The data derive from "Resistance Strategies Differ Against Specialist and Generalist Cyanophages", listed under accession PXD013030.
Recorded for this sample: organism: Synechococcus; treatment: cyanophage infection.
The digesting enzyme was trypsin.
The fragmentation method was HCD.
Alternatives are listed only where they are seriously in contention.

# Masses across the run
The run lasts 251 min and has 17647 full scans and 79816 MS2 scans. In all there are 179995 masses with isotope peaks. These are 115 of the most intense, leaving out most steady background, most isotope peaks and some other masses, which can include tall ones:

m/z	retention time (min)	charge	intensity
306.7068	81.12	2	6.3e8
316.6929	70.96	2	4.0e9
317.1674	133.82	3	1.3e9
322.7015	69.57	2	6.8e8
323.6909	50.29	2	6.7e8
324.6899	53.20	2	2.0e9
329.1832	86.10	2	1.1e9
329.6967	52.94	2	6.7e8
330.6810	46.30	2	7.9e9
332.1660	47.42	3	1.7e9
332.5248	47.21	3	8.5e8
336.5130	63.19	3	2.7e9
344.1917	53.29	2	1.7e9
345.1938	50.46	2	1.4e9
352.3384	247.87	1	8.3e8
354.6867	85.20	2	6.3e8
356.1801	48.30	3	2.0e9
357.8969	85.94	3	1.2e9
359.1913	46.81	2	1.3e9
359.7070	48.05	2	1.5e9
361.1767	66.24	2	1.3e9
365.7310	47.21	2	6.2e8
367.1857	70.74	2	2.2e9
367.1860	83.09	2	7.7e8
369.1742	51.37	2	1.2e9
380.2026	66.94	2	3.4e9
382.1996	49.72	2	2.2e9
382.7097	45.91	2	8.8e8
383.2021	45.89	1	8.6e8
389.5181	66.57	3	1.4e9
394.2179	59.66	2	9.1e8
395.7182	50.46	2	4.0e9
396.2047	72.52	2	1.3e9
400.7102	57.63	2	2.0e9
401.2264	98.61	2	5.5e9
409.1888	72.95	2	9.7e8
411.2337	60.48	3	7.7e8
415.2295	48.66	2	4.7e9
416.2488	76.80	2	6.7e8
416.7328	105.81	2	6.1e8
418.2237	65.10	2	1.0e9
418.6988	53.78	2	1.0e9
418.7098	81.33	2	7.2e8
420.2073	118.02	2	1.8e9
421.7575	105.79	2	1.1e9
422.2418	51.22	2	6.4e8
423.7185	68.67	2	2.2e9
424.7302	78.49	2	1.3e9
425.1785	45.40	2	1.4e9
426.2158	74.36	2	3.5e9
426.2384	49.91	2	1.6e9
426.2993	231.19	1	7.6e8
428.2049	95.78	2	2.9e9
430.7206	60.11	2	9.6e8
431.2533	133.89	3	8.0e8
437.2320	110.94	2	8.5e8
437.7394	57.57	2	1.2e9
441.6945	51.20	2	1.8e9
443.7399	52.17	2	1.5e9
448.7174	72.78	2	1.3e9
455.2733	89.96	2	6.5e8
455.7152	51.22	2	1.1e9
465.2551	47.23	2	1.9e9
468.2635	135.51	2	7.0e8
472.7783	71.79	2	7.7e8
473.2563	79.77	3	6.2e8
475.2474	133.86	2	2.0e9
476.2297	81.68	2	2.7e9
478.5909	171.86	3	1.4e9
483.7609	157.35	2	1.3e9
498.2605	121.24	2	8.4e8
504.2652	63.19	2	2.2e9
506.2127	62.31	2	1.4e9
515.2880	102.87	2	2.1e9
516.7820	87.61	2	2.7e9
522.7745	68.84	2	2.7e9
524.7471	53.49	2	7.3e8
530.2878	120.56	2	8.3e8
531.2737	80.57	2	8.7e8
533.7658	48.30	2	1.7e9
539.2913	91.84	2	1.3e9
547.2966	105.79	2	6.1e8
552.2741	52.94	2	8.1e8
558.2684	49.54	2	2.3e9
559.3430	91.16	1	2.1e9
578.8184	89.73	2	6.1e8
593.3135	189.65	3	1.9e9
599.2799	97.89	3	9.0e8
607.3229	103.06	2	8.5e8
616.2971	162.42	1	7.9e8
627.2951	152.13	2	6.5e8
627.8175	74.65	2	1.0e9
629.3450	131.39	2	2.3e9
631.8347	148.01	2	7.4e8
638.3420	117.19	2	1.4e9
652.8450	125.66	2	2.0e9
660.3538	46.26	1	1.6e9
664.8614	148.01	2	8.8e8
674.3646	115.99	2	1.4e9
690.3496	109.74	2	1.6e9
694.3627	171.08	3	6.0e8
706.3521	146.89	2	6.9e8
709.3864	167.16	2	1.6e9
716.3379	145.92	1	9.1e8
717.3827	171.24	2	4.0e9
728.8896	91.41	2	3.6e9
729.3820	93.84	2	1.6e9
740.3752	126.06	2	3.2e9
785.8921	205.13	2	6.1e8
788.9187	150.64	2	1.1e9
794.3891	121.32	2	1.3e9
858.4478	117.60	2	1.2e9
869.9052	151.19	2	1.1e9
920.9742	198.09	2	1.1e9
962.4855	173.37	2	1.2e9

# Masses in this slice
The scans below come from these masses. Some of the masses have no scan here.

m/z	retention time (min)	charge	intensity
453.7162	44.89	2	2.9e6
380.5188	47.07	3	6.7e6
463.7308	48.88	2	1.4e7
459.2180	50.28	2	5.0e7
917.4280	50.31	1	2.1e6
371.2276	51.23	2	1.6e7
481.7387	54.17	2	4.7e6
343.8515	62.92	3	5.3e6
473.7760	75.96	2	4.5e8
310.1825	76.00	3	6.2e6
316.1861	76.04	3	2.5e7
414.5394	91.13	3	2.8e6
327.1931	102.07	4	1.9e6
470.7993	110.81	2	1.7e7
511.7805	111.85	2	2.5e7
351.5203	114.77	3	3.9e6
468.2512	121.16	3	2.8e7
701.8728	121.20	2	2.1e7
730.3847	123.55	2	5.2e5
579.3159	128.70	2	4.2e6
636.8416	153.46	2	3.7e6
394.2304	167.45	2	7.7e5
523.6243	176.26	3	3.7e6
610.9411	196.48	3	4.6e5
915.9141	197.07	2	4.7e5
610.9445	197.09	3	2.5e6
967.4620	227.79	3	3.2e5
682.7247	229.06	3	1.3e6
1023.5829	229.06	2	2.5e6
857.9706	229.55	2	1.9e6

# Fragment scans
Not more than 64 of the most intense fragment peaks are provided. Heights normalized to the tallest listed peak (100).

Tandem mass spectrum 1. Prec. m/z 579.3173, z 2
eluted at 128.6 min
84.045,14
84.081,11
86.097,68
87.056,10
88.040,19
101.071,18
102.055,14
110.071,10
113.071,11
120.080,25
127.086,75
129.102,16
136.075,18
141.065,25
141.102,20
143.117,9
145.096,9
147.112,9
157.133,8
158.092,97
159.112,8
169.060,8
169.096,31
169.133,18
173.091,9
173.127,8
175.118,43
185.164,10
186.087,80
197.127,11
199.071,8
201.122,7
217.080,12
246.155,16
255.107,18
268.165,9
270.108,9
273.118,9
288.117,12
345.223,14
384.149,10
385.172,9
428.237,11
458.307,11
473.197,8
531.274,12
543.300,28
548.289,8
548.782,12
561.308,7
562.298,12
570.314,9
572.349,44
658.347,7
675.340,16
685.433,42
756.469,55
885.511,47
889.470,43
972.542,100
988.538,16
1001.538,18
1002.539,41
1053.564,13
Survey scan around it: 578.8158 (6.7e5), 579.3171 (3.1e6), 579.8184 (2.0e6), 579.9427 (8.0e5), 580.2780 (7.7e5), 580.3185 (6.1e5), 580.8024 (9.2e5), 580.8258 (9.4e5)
Leading candidate: NASEAINLVAR
Probability: 0.99
Identified fragments: 175.118 y(1) +R; 246.155 y(2) +A; 345.223 y(3) +V; 458.307 y(4) +L; 572.349 y(5) +N; 685.433 y(6) +I; 756.469 y(7) +A; 885.511 y(8) +E; 972.542 y(9) +S; 186.087 b(2) +NA; 273.118 b(3) +S; 473.197 b(5) +EA; 169.060 b(2)-NH3; 255.107 b(3)-H2O; 384.149 b(4)-H2O; 87.056 a(1); 158.092 a(2); 570.314 precursor-H2O++; 199.071 internal-SE-H2O; 217.080 internal-SE; 270.108 internal-ASE-H2O; 288.117 internal-ASE; 84.045 imm. E-H2O; 86.097 imm. L/I; 102.055 imm. E

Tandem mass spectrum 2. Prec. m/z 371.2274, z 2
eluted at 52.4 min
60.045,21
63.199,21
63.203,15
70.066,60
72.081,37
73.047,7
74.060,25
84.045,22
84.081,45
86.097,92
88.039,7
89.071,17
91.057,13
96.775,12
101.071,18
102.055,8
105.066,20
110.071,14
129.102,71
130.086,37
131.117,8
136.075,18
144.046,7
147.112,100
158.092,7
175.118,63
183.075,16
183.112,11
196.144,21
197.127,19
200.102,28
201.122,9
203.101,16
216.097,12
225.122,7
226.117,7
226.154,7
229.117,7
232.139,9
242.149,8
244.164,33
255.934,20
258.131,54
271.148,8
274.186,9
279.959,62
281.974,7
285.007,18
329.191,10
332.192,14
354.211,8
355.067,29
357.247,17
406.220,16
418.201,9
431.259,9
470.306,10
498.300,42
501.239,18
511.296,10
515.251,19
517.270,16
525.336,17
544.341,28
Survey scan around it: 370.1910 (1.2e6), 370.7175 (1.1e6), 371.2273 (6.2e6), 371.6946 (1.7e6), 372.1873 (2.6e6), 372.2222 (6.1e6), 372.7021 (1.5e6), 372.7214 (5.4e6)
Leading candidate: no reliable match

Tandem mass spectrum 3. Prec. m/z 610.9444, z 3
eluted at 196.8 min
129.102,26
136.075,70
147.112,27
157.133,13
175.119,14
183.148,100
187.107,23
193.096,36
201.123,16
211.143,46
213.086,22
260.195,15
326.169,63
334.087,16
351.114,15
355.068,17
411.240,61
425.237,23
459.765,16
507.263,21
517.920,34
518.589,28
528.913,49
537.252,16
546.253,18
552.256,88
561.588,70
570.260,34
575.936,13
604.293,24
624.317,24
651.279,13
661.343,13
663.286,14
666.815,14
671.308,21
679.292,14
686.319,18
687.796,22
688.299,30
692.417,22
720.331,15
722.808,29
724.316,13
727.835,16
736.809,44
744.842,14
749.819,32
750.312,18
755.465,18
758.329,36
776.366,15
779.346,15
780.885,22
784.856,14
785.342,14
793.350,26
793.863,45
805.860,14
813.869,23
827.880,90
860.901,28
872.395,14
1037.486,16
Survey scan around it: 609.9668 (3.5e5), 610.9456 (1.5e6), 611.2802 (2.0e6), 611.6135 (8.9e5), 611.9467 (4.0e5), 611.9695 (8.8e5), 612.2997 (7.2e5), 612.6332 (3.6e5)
Leading candidate: GYYDLEAFWSHGETR
Probability: 0.90
Identified fragments: 175.119 y(1) +R; 686.319 y(6); 872.395 y(7) +W; 666.815 y(11)++; 805.860 y(13)++ +YD; 193.096 a(2); 136.075 imm. Y

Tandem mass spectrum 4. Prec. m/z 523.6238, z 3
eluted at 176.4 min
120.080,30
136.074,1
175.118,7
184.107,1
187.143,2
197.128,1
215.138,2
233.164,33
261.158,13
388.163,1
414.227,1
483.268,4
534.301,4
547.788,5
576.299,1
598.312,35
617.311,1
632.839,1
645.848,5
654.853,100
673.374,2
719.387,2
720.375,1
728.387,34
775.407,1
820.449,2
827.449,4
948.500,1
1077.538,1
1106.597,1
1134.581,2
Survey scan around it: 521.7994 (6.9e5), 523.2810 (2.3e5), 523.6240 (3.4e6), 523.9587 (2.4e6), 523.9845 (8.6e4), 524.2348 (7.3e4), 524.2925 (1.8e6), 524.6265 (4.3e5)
Leading candidate: LFLTEQFRPYVR
Probability: 0.99
Identified fragments: 175.118 y(1) +R; 534.301 y(4) +PYV; 483.268 y(7)++ +QFR; 547.788 y(8)++ +E; 598.312 y(9)++ +T; 654.853 y(10)++ +L; 728.387 y(11)++ +F; 261.158 b(2) +LF; 673.374 y(5)-NH3; 820.449 y(6)-NH3; 948.500 y(7)-NH3; 1077.538 y(8)-NH3; 645.848 y(10)-H2O++; 719.387 y(11)-H2O++; 233.164 a(2); 187.143 internal-LT-CO; 197.128 internal-LT-H2O; 215.138 internal-LT; 120.080 imm. F; 136.074 imm. Y

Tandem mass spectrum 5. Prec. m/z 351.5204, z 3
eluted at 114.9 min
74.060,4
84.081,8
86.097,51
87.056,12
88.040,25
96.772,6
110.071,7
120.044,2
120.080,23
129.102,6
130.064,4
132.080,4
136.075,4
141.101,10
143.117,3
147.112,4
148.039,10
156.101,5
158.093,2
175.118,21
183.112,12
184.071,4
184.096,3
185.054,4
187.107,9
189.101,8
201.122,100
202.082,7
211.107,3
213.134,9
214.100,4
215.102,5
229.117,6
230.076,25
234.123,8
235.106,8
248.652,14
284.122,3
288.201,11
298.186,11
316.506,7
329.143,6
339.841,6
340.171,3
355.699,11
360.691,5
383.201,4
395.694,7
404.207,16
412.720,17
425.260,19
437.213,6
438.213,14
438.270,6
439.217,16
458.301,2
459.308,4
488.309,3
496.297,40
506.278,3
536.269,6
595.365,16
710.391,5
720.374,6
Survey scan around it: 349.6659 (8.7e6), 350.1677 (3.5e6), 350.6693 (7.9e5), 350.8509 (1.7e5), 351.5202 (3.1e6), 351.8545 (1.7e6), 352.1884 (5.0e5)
Leading candidate: DLNDVAHLR
Probability: 0.99
Identified fragments: 175.118 y(1) +R; 288.201 y(2) +L; 425.260 y(3) +H; 213.134 y(3)++; 496.297 y(4) +A; 248.652 y(4)++; 595.365 y(5) +V; 298.186 y(5)++; 710.391 y(6) +D; 355.699 y(6)++; 412.720 y(7)++ +N; 229.117 b(2) +DL; 158.093 y(1)-NH3; 404.207 y(7)-NH3++; 211.107 b(2)-H2O; 88.040 a(1); 201.122 a(2); 187.107 internal-DV-CO; 202.082 internal-ND-CO; 215.102 internal-DV; 230.076 internal-ND; 329.143 internal-NDV; 86.097 imm. L/I; 87.056 imm. N; 110.071 imm. H

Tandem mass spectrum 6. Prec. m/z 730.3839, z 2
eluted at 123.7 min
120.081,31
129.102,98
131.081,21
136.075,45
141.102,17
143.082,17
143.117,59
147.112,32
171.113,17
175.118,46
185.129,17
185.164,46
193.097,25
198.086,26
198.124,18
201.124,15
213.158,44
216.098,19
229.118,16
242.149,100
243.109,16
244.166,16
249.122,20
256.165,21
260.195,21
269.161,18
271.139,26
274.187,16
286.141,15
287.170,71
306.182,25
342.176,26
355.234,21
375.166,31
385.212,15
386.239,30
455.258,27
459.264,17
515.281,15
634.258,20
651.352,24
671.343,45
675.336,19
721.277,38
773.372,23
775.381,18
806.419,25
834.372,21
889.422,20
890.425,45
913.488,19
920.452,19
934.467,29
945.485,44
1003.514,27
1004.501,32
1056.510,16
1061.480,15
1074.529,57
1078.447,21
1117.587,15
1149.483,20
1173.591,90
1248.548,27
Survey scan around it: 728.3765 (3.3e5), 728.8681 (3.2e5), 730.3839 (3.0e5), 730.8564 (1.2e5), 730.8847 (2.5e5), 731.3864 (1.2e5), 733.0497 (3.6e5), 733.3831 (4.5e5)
Leading candidate: (cam)-TKVEGIDDADVLK
Probability: 0.80
Also possible: TK(cam)VEGIDDADVLK (confidence 0.10)
Identified fragments for the first candidate: 147.112 y(1) +K; 260.195 y(2) +L; 775.381 y(7); 945.485 y(9) +GI; 1074.529 y(10) +E; 1173.591 y(11) +V; 651.352 y(12)++ +K; 287.170 b(2) +(cam)-TK; 386.239 b(3) +V; 515.281 b(4) +E; 129.102 y(1)-H2O; 1056.510 y(10)-H2O; 269.161 b(2)-H2O; 131.081 a(1); 286.141 internal-VEG

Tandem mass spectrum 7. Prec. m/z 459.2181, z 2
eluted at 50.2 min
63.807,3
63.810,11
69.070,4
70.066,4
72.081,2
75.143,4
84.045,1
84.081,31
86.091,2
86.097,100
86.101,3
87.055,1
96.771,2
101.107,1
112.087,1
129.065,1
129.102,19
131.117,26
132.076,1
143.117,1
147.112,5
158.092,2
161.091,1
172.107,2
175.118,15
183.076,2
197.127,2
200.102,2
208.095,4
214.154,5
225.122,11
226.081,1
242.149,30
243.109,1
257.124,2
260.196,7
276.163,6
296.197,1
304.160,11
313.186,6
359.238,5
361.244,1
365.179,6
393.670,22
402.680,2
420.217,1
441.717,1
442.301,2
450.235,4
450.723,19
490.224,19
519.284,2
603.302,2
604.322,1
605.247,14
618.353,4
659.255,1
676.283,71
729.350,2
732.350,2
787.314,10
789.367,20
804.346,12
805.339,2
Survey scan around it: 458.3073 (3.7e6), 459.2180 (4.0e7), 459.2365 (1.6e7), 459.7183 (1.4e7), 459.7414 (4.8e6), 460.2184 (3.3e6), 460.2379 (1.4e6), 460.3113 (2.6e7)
Leading candidate: IQADGEER
Probability: 0.99
Identified fragments: 175.118 y(1) +R; 304.160 y(2) +E; 490.224 y(4) +GE; 605.247 y(5) +D; 676.283 y(6) +A; 804.346 y(7) +Q; 402.680 y(7)++; 242.149 b(2) +IQ; 313.186 b(3) +A; 158.092 y(1)-NH3; 659.255 y(6)-NH3; 787.314 y(7)-NH3; 393.670 y(7)-H2O++; 225.122 b(2)-NH3; 214.154 a(2); 172.107 internal-QA-CO; 200.102 internal-QA; 84.045 imm. E-H2O; 86.097 imm. L/I; 112.087 imm. R-NH3
Probably co-isolated: KGEEDLAR/2 at m/z 459.24, with 359.238 y(3); 603.302 y(5); 732.350 y(6); 789.367 y(7)

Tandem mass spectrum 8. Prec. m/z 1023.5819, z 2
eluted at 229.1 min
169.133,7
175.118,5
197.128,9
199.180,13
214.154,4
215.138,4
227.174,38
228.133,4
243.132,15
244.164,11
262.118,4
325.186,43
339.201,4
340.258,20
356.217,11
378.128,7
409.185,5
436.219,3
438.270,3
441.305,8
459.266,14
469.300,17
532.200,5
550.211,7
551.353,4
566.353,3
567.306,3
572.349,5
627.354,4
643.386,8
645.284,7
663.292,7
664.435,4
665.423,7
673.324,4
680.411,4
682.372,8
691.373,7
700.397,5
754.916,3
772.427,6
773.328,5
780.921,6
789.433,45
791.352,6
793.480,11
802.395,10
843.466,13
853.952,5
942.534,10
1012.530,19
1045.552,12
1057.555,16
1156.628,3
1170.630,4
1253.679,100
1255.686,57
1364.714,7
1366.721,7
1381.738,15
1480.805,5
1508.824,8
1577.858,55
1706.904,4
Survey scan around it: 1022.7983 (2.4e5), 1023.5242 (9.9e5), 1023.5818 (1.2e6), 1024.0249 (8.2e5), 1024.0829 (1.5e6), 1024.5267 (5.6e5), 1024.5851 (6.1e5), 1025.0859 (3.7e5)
Leading candidate: LLLEPVQPVDVAEAIGNLR
Probability: 0.99
Identified fragments: 175.118 y(1) +R; 459.266 y(4) +GNL; 572.349 y(5) +I; 643.386 y(6) +A; 772.427 y(7) +E; 843.466 y(8) +A; 942.534 y(9) +V; 1057.555 y(10) +D; 1156.628 y(11) +V; 1253.679 y(12) +P; 1381.738 y(13) +Q; 691.373 y(13)++; 1480.805 y(14) +V; 1577.858 y(15) +P; 789.433 y(15)++; 1706.904 y(16) +E; 853.952 y(16)++; 227.174 b(2) +LL; 340.258 b(3) +L; 469.300 b(4) +E; 566.353 b(5) +P; 665.423 b(6) +V; 793.480 b(7) +Q; 1364.714 y(13)-NH3; 682.372 y(13)-H2O++; 780.921 y(15)-NH3++; 199.180 a(2); 441.305 a(4); 169.133 internal-PV-CO; 197.128 internal-PV; 215.138 internal-LE-CO; 228.133 internal-VQ; 243.132 internal-LE; 325.186 internal-PVQ; 356.217 internal-LLE

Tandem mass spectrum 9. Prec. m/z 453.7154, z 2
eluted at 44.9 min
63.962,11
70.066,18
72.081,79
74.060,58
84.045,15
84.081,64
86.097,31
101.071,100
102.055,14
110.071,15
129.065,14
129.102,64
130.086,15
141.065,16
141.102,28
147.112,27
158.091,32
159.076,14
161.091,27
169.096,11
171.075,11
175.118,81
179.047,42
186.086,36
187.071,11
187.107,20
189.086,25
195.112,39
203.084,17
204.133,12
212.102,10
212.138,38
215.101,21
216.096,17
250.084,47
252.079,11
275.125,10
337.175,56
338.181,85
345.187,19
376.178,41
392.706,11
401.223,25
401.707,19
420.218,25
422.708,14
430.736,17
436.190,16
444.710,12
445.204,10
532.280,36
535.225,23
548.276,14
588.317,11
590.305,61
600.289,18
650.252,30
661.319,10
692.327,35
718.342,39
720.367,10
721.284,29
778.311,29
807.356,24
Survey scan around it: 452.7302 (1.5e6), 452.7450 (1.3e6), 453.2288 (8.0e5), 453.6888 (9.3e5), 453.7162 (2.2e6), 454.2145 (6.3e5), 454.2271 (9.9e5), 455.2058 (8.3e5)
Leading candidate: VDGSQASSR
Probability: 0.99
Identified fragments: 175.118 y(1) +R; 420.218 y(4) +ASS; 548.276 y(5) +Q; 692.327 y(7) +GS; 807.356 y(8) +D; 215.101 b(2) +VD; 158.091 y(1)-NH3; 187.107 a(2); 444.710 precursor-H2O++; 445.204 precursor-NH3++; 72.081 imm. V; 84.045 imm. Q-NH3; 101.071 imm. Q

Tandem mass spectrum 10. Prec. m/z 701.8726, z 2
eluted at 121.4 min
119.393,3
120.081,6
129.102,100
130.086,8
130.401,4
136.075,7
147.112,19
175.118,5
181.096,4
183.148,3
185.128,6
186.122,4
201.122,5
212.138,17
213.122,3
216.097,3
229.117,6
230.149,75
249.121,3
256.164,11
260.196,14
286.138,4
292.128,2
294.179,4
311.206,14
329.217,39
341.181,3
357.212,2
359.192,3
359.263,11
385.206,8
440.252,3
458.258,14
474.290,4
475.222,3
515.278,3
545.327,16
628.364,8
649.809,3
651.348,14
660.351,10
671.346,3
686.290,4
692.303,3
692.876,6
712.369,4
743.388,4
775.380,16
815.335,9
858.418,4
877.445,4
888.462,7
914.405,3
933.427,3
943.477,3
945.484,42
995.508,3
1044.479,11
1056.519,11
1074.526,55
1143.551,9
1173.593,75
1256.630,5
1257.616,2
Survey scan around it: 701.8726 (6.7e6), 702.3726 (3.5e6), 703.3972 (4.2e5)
Leading candidate: TKVEGIDDADVLK
Probability: 0.99
Identified fragments: 147.112 y(1) +K; 260.196 y(2) +L; 359.263 y(3) +V; 474.290 y(4) +D; 545.327 y(5) +A; 660.351 y(6) +D; 775.380 y(7) +D; 888.462 y(8) +I; 945.484 y(9) +G; 1074.526 y(10) +E; 1173.593 y(11) +V; 651.348 y(12)++ +K; 230.149 b(2) +TK; 329.217 b(3) +V; 458.258 b(4) +E; 515.278 b(5) +G; 628.364 b(6) +I; 743.388 b(7) +D; 858.418 b(8) +D; 1044.479 b(10) +AD; 1143.551 b(11) +V; 1256.630 b(12) +L; 129.102 y(1)-H2O; 130.086 y(1)-NH3; 1056.519 y(10)-H2O; 212.138 b(2)-H2O; 213.122 b(2)-NH3; 311.206 b(3)-H2O; 440.252 b(4)-H2O; 201.122 internal-VE-CO; 229.117 internal-VE; 286.138 internal-VEG; 357.212 internal-KVE

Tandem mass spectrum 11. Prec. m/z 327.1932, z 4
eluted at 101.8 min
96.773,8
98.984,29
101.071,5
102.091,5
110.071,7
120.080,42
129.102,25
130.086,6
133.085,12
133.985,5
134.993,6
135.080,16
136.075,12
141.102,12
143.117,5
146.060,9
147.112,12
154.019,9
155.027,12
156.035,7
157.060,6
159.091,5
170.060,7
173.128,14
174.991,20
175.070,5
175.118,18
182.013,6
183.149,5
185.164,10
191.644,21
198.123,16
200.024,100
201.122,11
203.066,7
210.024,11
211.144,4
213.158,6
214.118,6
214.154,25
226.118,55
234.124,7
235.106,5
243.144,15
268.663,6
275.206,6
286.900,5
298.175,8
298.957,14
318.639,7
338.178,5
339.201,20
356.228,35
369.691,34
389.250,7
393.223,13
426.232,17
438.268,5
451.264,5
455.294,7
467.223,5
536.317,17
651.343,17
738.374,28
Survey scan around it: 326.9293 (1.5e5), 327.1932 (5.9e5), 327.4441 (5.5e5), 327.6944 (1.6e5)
Leading candidate: (cam)-GKLVLSDFNKK
Probability: 0.40
Also possible: GK(cam)LVLSDFNKK (confidence 0.35)
Identified fragments for the first candidate: 147.112 y(1) +K; 275.206 y(2) +K; 389.250 y(3) +N; 536.317 y(4) +F; 268.663 y(4)++; 651.343 y(5) +D; 738.374 y(6) +S; 369.691 y(6)++; 426.232 y(7)++ +L; 243.144 b(2) +(cam)-GK; 356.228 b(3) +L; 455.294 b(4) +V; 129.102 y(1)-H2O; 130.086 y(1)-NH3; 226.118 b(2)-NH3; 339.201 b(3)-NH3; 438.268 b(4)-NH3; 120.080 imm. F

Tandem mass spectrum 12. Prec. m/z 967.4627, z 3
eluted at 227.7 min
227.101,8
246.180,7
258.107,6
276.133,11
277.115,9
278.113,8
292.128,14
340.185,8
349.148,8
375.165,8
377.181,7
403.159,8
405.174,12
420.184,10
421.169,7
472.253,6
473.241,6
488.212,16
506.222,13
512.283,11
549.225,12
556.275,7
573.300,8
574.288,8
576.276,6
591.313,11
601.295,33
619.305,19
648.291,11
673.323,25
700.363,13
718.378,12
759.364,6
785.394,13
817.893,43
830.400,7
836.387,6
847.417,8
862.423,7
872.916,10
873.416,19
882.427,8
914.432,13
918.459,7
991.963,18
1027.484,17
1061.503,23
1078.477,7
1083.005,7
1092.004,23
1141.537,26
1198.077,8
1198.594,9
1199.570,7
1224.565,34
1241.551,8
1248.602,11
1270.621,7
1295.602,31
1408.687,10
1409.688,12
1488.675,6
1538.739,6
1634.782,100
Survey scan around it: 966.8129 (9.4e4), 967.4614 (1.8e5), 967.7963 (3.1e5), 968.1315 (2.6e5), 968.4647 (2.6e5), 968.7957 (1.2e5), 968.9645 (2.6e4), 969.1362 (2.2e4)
Leading candidate: AGFETLVEAGYQPELAYFEC(cam)LHEVK
Probability: 0.99
Identified fragments: 246.180 y(2) +VK; 512.283 y(4) +HE; 785.394 y(6) +C(cam)L; 914.432 y(7) +E; 1061.503 y(8) +F; 1224.565 y(9) +Y; 1295.602 y(10) +A; 1408.687 y(11) +L; 1634.782 y(13) +PE; 817.893 y(13)++; 991.963 y(16)++ +GYQ; 1027.484 y(17)++ +A; 1092.004 y(18)++ +E; 1141.537 y(19)++ +V; 1198.077 y(20)++ +L; 1248.602 y(21)++ +T; 276.133 b(3) +AGF; 405.174 b(4) +E; 506.222 b(5) +T; 619.305 b(6) +L; 718.378 b(7) +V; 847.417 b(8) +E; 918.459 b(9) +A; 872.916 y(14)-H2O++; 873.416 y(14)-NH3++; 1083.005 y(18)-H2O++; 488.212 b(5)-H2O; 601.295 b(6)-H2O; 700.363 b(7)-H2O; 377.181 a(4); 591.313 a(6); 227.101 internal-PE; 258.107 internal-EAG; 277.115 internal-FE; 292.128 internal-YQ; 340.185 internal-PEL; 349.148 internal-GYQ; 403.159 internal-EC(cam)L; 420.184 internal-AGYQ; 421.169 internal-EAGY; 574.288 internal-PELAY; 1409.688 y(11) isotope

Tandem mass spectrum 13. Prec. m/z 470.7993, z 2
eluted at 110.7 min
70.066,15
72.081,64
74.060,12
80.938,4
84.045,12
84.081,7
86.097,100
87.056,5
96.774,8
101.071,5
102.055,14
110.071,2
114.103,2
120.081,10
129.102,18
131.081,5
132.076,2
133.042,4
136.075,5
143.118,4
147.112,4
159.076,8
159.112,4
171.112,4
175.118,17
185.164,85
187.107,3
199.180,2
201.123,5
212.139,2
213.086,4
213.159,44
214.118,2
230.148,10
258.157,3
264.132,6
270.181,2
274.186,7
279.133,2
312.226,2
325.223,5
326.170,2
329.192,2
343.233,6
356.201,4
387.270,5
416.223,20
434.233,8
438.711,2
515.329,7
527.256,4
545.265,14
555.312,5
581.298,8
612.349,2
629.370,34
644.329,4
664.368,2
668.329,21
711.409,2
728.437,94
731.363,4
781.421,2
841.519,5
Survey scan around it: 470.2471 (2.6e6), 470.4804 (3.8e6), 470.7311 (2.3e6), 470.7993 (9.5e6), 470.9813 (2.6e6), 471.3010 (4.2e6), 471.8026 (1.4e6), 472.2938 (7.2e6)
Leading candidate: VIVNQIVR
Probability: 0.99
Identified fragments: 175.118 y(1) +R; 274.186 y(2) +V; 387.270 y(3) +I; 515.329 y(4) +Q; 629.370 y(5) +N; 728.437 y(6) +V; 841.519 y(7) +I; 213.159 b(2) +VI; 312.226 b(3) +V; 612.349 y(5)-NH3; 711.409 y(6)-NH3; 185.164 a(2); 214.118 internal-VN; 72.081 imm. V; 84.045 imm. Q-NH3; 86.097 imm. L/I; 87.056 imm. N; 101.071 imm. Q

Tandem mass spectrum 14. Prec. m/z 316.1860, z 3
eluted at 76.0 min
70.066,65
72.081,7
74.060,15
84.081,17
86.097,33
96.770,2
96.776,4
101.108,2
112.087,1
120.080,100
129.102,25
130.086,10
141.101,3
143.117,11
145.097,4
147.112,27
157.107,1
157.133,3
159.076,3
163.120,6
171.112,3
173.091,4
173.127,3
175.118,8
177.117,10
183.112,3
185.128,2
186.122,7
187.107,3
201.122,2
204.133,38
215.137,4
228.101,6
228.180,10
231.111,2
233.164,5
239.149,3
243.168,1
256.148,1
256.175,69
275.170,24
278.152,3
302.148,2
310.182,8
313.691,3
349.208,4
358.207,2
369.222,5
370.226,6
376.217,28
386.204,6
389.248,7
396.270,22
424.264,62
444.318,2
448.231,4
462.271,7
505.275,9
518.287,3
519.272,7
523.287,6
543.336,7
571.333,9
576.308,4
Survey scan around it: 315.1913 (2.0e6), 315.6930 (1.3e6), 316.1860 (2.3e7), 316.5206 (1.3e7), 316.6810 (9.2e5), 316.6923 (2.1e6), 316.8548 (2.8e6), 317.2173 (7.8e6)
Leading candidate: RVPAFTAGK
Probability: 0.99
Identified fragments: 147.112 y(1) +K; 74.060 y(1)++; 204.133 y(2) +G; 275.170 y(3) +A; 376.217 y(4) +T; 523.287 y(5) +F; 256.175 b(2) +RV; 177.117 b(3)++ +P; 424.264 b(4) +A; 571.333 b(5) +F; 129.102 y(1)-H2O; 130.086 y(1)-NH3; 186.122 y(2)-H2O; 187.107 y(2)-NH3; 358.207 y(4)-H2O; 505.275 y(5)-H2O; 576.308 y(6)-H2O; 239.149 b(2)-NH3; 120.080 b(2)-NH3++; 228.180 a(2); 396.270 a(4); 543.336 a(5); 310.182 precursor-H2O+++; 145.097 internal-TA-CO; 173.091 internal-TA; 70.066 imm. P; 72.081 imm. V; 84.081 imm. K-NH3; 101.108 imm. K; 112.087 imm. R-NH3

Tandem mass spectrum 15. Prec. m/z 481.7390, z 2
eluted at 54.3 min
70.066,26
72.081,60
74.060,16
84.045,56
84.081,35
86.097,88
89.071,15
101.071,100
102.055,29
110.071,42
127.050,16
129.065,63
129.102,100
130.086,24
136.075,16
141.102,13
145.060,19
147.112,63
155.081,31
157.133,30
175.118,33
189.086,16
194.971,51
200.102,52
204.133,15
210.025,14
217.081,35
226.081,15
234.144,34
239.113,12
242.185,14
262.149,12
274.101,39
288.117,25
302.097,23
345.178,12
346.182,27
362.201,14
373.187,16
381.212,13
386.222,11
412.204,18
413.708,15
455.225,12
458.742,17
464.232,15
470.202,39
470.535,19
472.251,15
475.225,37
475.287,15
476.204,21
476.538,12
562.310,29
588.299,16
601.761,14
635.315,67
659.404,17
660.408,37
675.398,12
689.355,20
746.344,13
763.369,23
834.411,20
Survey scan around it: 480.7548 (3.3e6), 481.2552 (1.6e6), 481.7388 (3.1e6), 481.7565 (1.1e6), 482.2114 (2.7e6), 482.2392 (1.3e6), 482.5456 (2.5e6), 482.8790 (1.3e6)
Leading candidate: GAAQC(cam)LQSK
Probability: 0.99
Identified fragments: 147.112 y(1) +K; 234.144 y(2) +S; 362.201 y(3) +Q; 475.287 y(4) +L; 635.315 y(5) +C(cam); 763.369 y(6) +Q; 834.411 y(7) +A; 129.065 b(2) +GA; 200.102 b(3) +A; 129.102 y(1)-H2O; 130.086 y(1)-NH3; 345.178 y(3)-NH3; 746.344 y(6)-NH3; 373.187 y(6)-H2O++; 101.071 a(2); 84.045 imm. Q-NH3; 84.081 imm. K-NH3; 86.097 imm. L/I

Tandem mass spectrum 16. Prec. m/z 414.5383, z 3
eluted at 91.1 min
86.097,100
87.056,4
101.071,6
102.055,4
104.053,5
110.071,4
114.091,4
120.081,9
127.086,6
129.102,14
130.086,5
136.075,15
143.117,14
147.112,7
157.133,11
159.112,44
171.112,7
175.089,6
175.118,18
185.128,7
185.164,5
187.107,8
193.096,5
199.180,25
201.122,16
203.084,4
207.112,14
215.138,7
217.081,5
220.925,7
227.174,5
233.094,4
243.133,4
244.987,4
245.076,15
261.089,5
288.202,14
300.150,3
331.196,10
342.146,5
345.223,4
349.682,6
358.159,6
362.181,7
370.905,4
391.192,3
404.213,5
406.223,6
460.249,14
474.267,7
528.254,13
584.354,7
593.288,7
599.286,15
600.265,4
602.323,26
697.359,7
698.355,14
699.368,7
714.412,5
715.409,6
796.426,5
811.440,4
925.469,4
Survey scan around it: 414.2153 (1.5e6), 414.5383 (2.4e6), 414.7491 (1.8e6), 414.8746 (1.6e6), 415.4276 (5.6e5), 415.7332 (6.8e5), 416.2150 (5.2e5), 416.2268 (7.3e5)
Leading candidate: SVDEIVAHTDR
Probability: 0.90
Identified fragments: 175.118 y(1) +R; 391.192 y(3) +TD; 528.254 y(4) +H; 599.286 y(5) +A; 300.150 y(5)++; 698.355 y(6) +V; 349.682 y(6)++; 811.440 y(7) +I; 406.223 y(7)++; 187.107 b(2) +SV; 159.112 a(2); 358.159 internal-DEI; 86.097 imm. L/I; 102.055 imm. E; 110.071 imm. H

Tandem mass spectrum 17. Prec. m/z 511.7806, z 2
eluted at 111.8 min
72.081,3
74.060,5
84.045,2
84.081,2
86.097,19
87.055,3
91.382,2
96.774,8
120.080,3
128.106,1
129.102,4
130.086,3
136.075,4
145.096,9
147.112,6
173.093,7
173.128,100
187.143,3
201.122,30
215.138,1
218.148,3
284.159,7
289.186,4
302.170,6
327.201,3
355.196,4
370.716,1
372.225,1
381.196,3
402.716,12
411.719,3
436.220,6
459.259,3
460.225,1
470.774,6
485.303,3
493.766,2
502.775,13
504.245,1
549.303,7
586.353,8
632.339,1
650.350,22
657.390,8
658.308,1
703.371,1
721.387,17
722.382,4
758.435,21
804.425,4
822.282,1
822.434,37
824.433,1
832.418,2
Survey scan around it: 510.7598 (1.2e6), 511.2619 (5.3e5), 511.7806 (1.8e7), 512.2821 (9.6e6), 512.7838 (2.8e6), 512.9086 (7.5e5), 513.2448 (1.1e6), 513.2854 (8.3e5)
Leading candidate: SLTATLM(ox)AAK
Probability: 0.99
Identified fragments: 147.112 y(1) +K; 218.148 y(2) +A; 289.186 y(3) +A; 436.220 y(4) +M(ox); 549.303 y(5) +L; 650.350 y(6) +T; 721.387 y(7) +A; 822.434 y(8) +T; 411.719 y(8)++; 201.122 b(2) +SL; 302.170 b(3) +T; 129.102 y(1)-H2O; 130.086 y(1)-NH3; 372.225 y(4)-CH4SO; 485.303 y(5)-CH4SO; 586.353 y(6)-CH4SO; 632.339 y(6)-H2O; 657.390 y(7)-CH4SO; 703.371 y(7)-H2O; 758.435 y(8)-CH4SO; 804.425 y(8)-H2O; 402.716 y(8)-H2O++; 459.259 y(9)-H2O++; 284.159 b(3)-H2O; 355.196 b(4)-H2O; 173.128 a(2); 502.775 precursor-H2O++; 145.096 internal-TA-CO; 173.093 internal-TA; 187.143 internal-LT-CO; 215.138 internal-LT; 74.060 imm. T; 84.081 imm. K-NH3; 86.097 imm. L/I

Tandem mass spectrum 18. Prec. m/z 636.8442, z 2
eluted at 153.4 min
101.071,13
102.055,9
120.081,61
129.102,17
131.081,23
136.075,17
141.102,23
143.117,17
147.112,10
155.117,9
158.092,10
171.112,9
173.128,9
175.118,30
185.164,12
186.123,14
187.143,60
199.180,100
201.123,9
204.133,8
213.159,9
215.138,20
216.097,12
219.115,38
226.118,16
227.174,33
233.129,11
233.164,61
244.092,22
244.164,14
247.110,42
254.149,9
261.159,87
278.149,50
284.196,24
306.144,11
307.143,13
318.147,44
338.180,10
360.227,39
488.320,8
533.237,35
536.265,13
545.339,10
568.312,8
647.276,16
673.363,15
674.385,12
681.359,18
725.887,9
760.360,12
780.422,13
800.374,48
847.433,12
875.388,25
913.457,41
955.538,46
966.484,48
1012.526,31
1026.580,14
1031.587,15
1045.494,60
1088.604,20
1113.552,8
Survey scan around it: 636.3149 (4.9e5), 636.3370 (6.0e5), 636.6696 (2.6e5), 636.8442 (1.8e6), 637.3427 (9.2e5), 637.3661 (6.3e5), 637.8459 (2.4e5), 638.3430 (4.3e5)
Leading candidate: LFVLYTSGSTGK
Probability: 0.99
Identified fragments: 147.112 y(1) +K; 204.133 y(2) +G; 536.265 y(6); 800.374 y(8) +YT; 913.457 y(9) +L; 1012.526 y(10) +V; 261.159 b(2) +LF; 360.227 b(3) +V; 129.102 y(1)-H2O; 186.123 y(2)-H2O; 233.164 a(2); 120.081 imm. F; 136.075 imm. Y

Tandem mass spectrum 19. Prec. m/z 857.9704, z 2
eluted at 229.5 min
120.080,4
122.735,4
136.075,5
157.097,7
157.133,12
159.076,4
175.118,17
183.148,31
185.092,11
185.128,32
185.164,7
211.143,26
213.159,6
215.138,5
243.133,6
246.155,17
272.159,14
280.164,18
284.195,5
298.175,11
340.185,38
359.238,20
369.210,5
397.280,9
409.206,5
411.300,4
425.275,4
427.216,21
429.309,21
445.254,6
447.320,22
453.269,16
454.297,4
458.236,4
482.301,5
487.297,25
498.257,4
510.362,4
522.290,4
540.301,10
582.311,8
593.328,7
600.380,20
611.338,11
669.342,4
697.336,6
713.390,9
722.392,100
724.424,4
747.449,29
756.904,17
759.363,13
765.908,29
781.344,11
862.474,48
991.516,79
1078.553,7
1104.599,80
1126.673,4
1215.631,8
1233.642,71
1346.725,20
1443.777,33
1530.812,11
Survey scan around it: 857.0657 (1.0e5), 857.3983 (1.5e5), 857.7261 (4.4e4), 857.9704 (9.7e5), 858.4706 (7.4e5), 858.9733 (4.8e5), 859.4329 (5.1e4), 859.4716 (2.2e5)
Leading candidate: LASPLELEDFLQLAR
Probability: 0.99
Identified fragments: 175.118 y(1) +R; 246.155 y(2) +A; 359.238 y(3) +L; 487.297 y(4) +Q; 600.380 y(5) +L; 747.449 y(6) +F; 862.474 y(7) +D; 991.516 y(8) +E; 1104.599 y(9) +L; 1233.642 y(10) +E; 1346.725 y(11) +L; 1443.777 y(12) +P; 722.392 y(12)++; 1530.812 y(13) +S; 765.908 y(13)++; 185.128 b(2) +LA; 272.159 b(3) +S; 369.210 b(4) +P; 482.301 b(5) +L; 611.338 b(6) +E; 724.424 b(7) +L; 1215.631 y(10)-H2O; 713.390 y(12)-H2O++; 756.904 y(13)-H2O++; 593.328 b(6)-H2O; 157.133 a(2); 454.297 a(5); 157.097 internal-SP-CO; 159.076 internal-AS; 183.148 internal-PL-CO; 185.092 internal-SP; 211.143 internal-PL; 215.138 internal-LE-CO; 243.133 internal-LE; 280.164 internal-SPL-H2O; 298.175 internal-SPL; 340.185 internal-PLE; 427.216 internal-SPLE; 453.269 internal-PLEL; 582.311 internal-PLELE; 697.336 internal-PLELED; 120.080 imm. F

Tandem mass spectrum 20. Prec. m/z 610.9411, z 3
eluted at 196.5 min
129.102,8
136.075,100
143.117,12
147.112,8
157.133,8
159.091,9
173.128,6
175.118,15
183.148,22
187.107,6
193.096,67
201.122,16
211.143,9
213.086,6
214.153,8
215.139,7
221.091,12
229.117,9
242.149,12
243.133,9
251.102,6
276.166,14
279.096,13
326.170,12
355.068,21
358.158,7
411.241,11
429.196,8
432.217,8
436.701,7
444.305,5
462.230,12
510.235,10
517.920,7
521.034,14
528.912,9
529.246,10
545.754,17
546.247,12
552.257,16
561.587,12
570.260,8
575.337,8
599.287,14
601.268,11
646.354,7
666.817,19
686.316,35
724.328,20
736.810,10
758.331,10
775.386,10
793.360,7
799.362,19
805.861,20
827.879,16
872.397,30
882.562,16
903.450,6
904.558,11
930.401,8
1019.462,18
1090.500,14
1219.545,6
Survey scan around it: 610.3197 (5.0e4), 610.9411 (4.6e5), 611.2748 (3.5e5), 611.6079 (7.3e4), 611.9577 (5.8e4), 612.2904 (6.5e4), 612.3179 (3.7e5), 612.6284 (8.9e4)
The same precursor as scan 3 and at about the same time. Shared peaks include that scan's y(1), y(6), y(7), y(11)++ and y(13)++.
Leading candidate: GYYDLEAFWSHGETR
Probability: 0.99
Identified fragments: 175.118 y(1) +R; 276.166 y(2) +T; 462.230 y(4) +GE; 599.287 y(5) +H; 686.316 y(6) +S; 872.397 y(7) +W; 436.701 y(7)++; 1019.462 y(8) +F; 510.235 y(8)++; 1090.500 y(9) +A; 545.754 y(9)++; 1219.545 y(10) +E; 666.817 y(11)++ +L; 724.328 y(12)++ +D; 805.861 y(13)++ +Y; 221.091 b(2) +GY; 601.268 y(10)-H2O++; 193.096 a(2); 201.122 internal-DL-CO; 215.139 internal-LE-CO; 229.117 internal-DL; 243.133 internal-LE; 251.102 internal-YD-CO; 279.096 internal-YD; 358.158 internal-DLE; 429.196 internal-DLEA; 136.075 imm. Y; 159.091 imm. W

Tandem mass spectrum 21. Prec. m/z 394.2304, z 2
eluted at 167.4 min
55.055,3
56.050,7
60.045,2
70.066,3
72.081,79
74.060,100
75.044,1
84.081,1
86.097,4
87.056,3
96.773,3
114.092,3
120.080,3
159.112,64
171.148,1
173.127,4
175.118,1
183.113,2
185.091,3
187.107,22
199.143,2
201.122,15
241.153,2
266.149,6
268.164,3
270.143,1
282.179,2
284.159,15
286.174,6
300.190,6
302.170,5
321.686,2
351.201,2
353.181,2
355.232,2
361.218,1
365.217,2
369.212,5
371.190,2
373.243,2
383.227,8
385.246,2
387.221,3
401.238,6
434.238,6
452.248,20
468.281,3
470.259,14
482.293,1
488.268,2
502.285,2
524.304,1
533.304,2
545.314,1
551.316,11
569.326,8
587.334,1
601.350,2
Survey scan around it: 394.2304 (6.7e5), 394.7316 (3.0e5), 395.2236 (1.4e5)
Leading candidate: RMLSLPA
Probability: 0.55
Identified fragments: 187.107 y(2) +PA; 300.190 y(3) +L; 387.221 y(4) +S; 401.238 b(3) +RML; 488.268 b(4) +S; 601.350 b(5) +L; 282.179 y(3)-H2O; 369.212 y(4)-H2O; 482.293 y(5)-H2O; 270.143 b(2)-H2O; 383.227 b(3)-H2O; 470.259 b(4)-H2O; 373.243 a(3); 60.045 imm. S; 70.066 imm. P; 86.097 imm. L/I

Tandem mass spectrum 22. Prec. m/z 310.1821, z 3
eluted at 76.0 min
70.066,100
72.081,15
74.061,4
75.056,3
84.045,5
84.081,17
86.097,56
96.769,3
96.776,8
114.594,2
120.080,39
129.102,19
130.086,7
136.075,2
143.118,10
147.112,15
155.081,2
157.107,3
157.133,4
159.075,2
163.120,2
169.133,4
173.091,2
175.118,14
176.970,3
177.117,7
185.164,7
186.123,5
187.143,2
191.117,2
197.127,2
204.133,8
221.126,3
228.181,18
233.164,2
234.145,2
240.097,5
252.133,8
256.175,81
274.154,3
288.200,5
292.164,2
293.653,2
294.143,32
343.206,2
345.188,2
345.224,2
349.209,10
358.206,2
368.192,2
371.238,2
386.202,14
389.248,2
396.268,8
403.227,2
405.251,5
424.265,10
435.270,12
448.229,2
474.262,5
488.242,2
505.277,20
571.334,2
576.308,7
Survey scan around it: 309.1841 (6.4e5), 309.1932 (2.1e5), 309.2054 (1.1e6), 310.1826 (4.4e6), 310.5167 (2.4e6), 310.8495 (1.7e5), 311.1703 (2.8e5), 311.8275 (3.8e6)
Against scan 14, this peptide measures about 18.01 Da lighter. Recurring here: that scan's b(2), b(3)++, b(4), b(5), y(1), y(1)++ and y(2). Shifted by that mass: scan 14's y(4) to 358.206, y(5) to 505.277.
Leading candidate: RVPAFT(-h2o)AGK
Probability: 0.85
Identified fragments: 147.112 y(1) +K; 74.061 y(1)++; 204.133 y(2) +G; 358.206 y(4) +T(-h2o)A; 505.277 y(5) +F; 576.308 y(6) +A; 256.175 b(2) +RV; 177.117 b(3)++ +P; 424.265 b(4) +A; 571.334 b(5) +F; 129.102 y(1)-H2O; 130.086 y(1)-NH3; 186.123 y(2)-H2O; 488.242 y(5)-NH3; 120.080 b(2)-NH3++; 228.181 a(2); 396.268 a(4); 155.081 internal-T(-h2o)A; 169.133 internal-VP-CO; 197.127 internal-VP; 70.066 imm. P; 72.081 imm. V; 84.081 imm. K-NH3

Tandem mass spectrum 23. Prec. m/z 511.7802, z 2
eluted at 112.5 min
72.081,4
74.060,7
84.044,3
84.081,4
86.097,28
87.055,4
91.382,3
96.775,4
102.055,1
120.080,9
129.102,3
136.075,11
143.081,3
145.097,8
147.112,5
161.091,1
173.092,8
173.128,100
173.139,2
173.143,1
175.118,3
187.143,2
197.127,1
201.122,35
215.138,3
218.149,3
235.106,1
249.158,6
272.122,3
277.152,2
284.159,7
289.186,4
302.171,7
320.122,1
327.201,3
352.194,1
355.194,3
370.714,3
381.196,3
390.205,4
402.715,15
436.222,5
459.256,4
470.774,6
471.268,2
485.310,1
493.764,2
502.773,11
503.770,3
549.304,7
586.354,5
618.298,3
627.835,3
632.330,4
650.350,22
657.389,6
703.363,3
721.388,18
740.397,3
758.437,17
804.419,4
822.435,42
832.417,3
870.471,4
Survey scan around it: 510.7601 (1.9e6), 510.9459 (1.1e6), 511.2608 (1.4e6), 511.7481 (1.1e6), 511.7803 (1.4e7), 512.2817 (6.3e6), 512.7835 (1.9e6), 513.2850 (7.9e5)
Same precursor as scan 17. Shared peaks include that scan's y(1), y(2), y(3), y(4), y(5), y(6), y(7) and y(8).
Leading candidate: SLTATLM(ox)AAK
Probability: 0.99
Identified fragments: 147.112 y(1) +K; 218.149 y(2) +A; 289.186 y(3) +A; 436.222 y(4) +M(ox); 549.304 y(5) +L; 650.350 y(6) +T; 721.388 y(7) +A; 822.435 y(8) +T; 201.122 b(2) +SL; 302.171 b(3) +T; 129.102 y(1)-H2O; 485.310 y(5)-CH4SO; 586.354 y(6)-CH4SO; 657.389 y(7)-CH4SO; 352.194 y(7)-H2O++; 758.437 y(8)-CH4SO; 804.419 y(8)-H2O; 402.715 y(8)-H2O++; 459.256 y(9)-H2O++; 284.159 b(3)-H2O; 355.194 b(4)-H2O; 173.128 a(2); 502.773 precursor-H2O++; 143.081 internal-AA; 145.097 internal-TA-CO; 173.092 internal-TA; 187.143 internal-LT-CO; 197.127 internal-LT-H2O; 215.138 internal-LT; 74.060 imm. T; 84.081 imm. K-NH3; 86.097 imm. L/I

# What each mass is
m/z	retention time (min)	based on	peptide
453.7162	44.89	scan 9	VDGSQASSR
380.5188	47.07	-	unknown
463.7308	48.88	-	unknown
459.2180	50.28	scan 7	IQADGEER
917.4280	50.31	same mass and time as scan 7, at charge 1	IQADGEER
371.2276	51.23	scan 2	unknown
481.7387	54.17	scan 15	GAAQC(cam)LQSK
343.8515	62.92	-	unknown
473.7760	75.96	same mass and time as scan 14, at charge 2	RVPAFTAGK
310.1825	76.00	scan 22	RVPAFT(-h2o)AGK
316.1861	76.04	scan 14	RVPAFTAGK
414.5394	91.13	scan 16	SVDEIVAHTDR
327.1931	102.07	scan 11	(cam)-GKLVLSDFNKK (only a guess)
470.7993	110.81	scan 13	VIVNQIVR
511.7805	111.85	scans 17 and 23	SLTATLM(ox)AAK
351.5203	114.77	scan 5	DLNDVAHLR
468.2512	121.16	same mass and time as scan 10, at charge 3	TKVEGIDDADVLK
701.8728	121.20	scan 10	TKVEGIDDADVLK
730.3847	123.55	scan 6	(cam)-TKVEGIDDADVLK (site uncertain)
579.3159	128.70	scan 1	NASEAINLVAR
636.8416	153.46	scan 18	LFVLYTSGSTGK
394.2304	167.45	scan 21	RMLSLPA (uncertain)
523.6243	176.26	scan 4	LFLTEQFRPYVR
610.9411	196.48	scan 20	GYYDLEAFWSHGETR
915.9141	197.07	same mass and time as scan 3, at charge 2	GYYDLEAFWSHGETR
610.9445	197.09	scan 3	GYYDLEAFWSHGETR
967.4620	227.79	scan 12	AGFETLVEAGYQPELAYFEC(cam)LHEVK
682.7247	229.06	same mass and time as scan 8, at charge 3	LLLEPVQPVDVAEAIGNLR
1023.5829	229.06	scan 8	LLLEPVQPVDVAEAIGNLR
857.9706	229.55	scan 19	LASPLELEDFLQLAR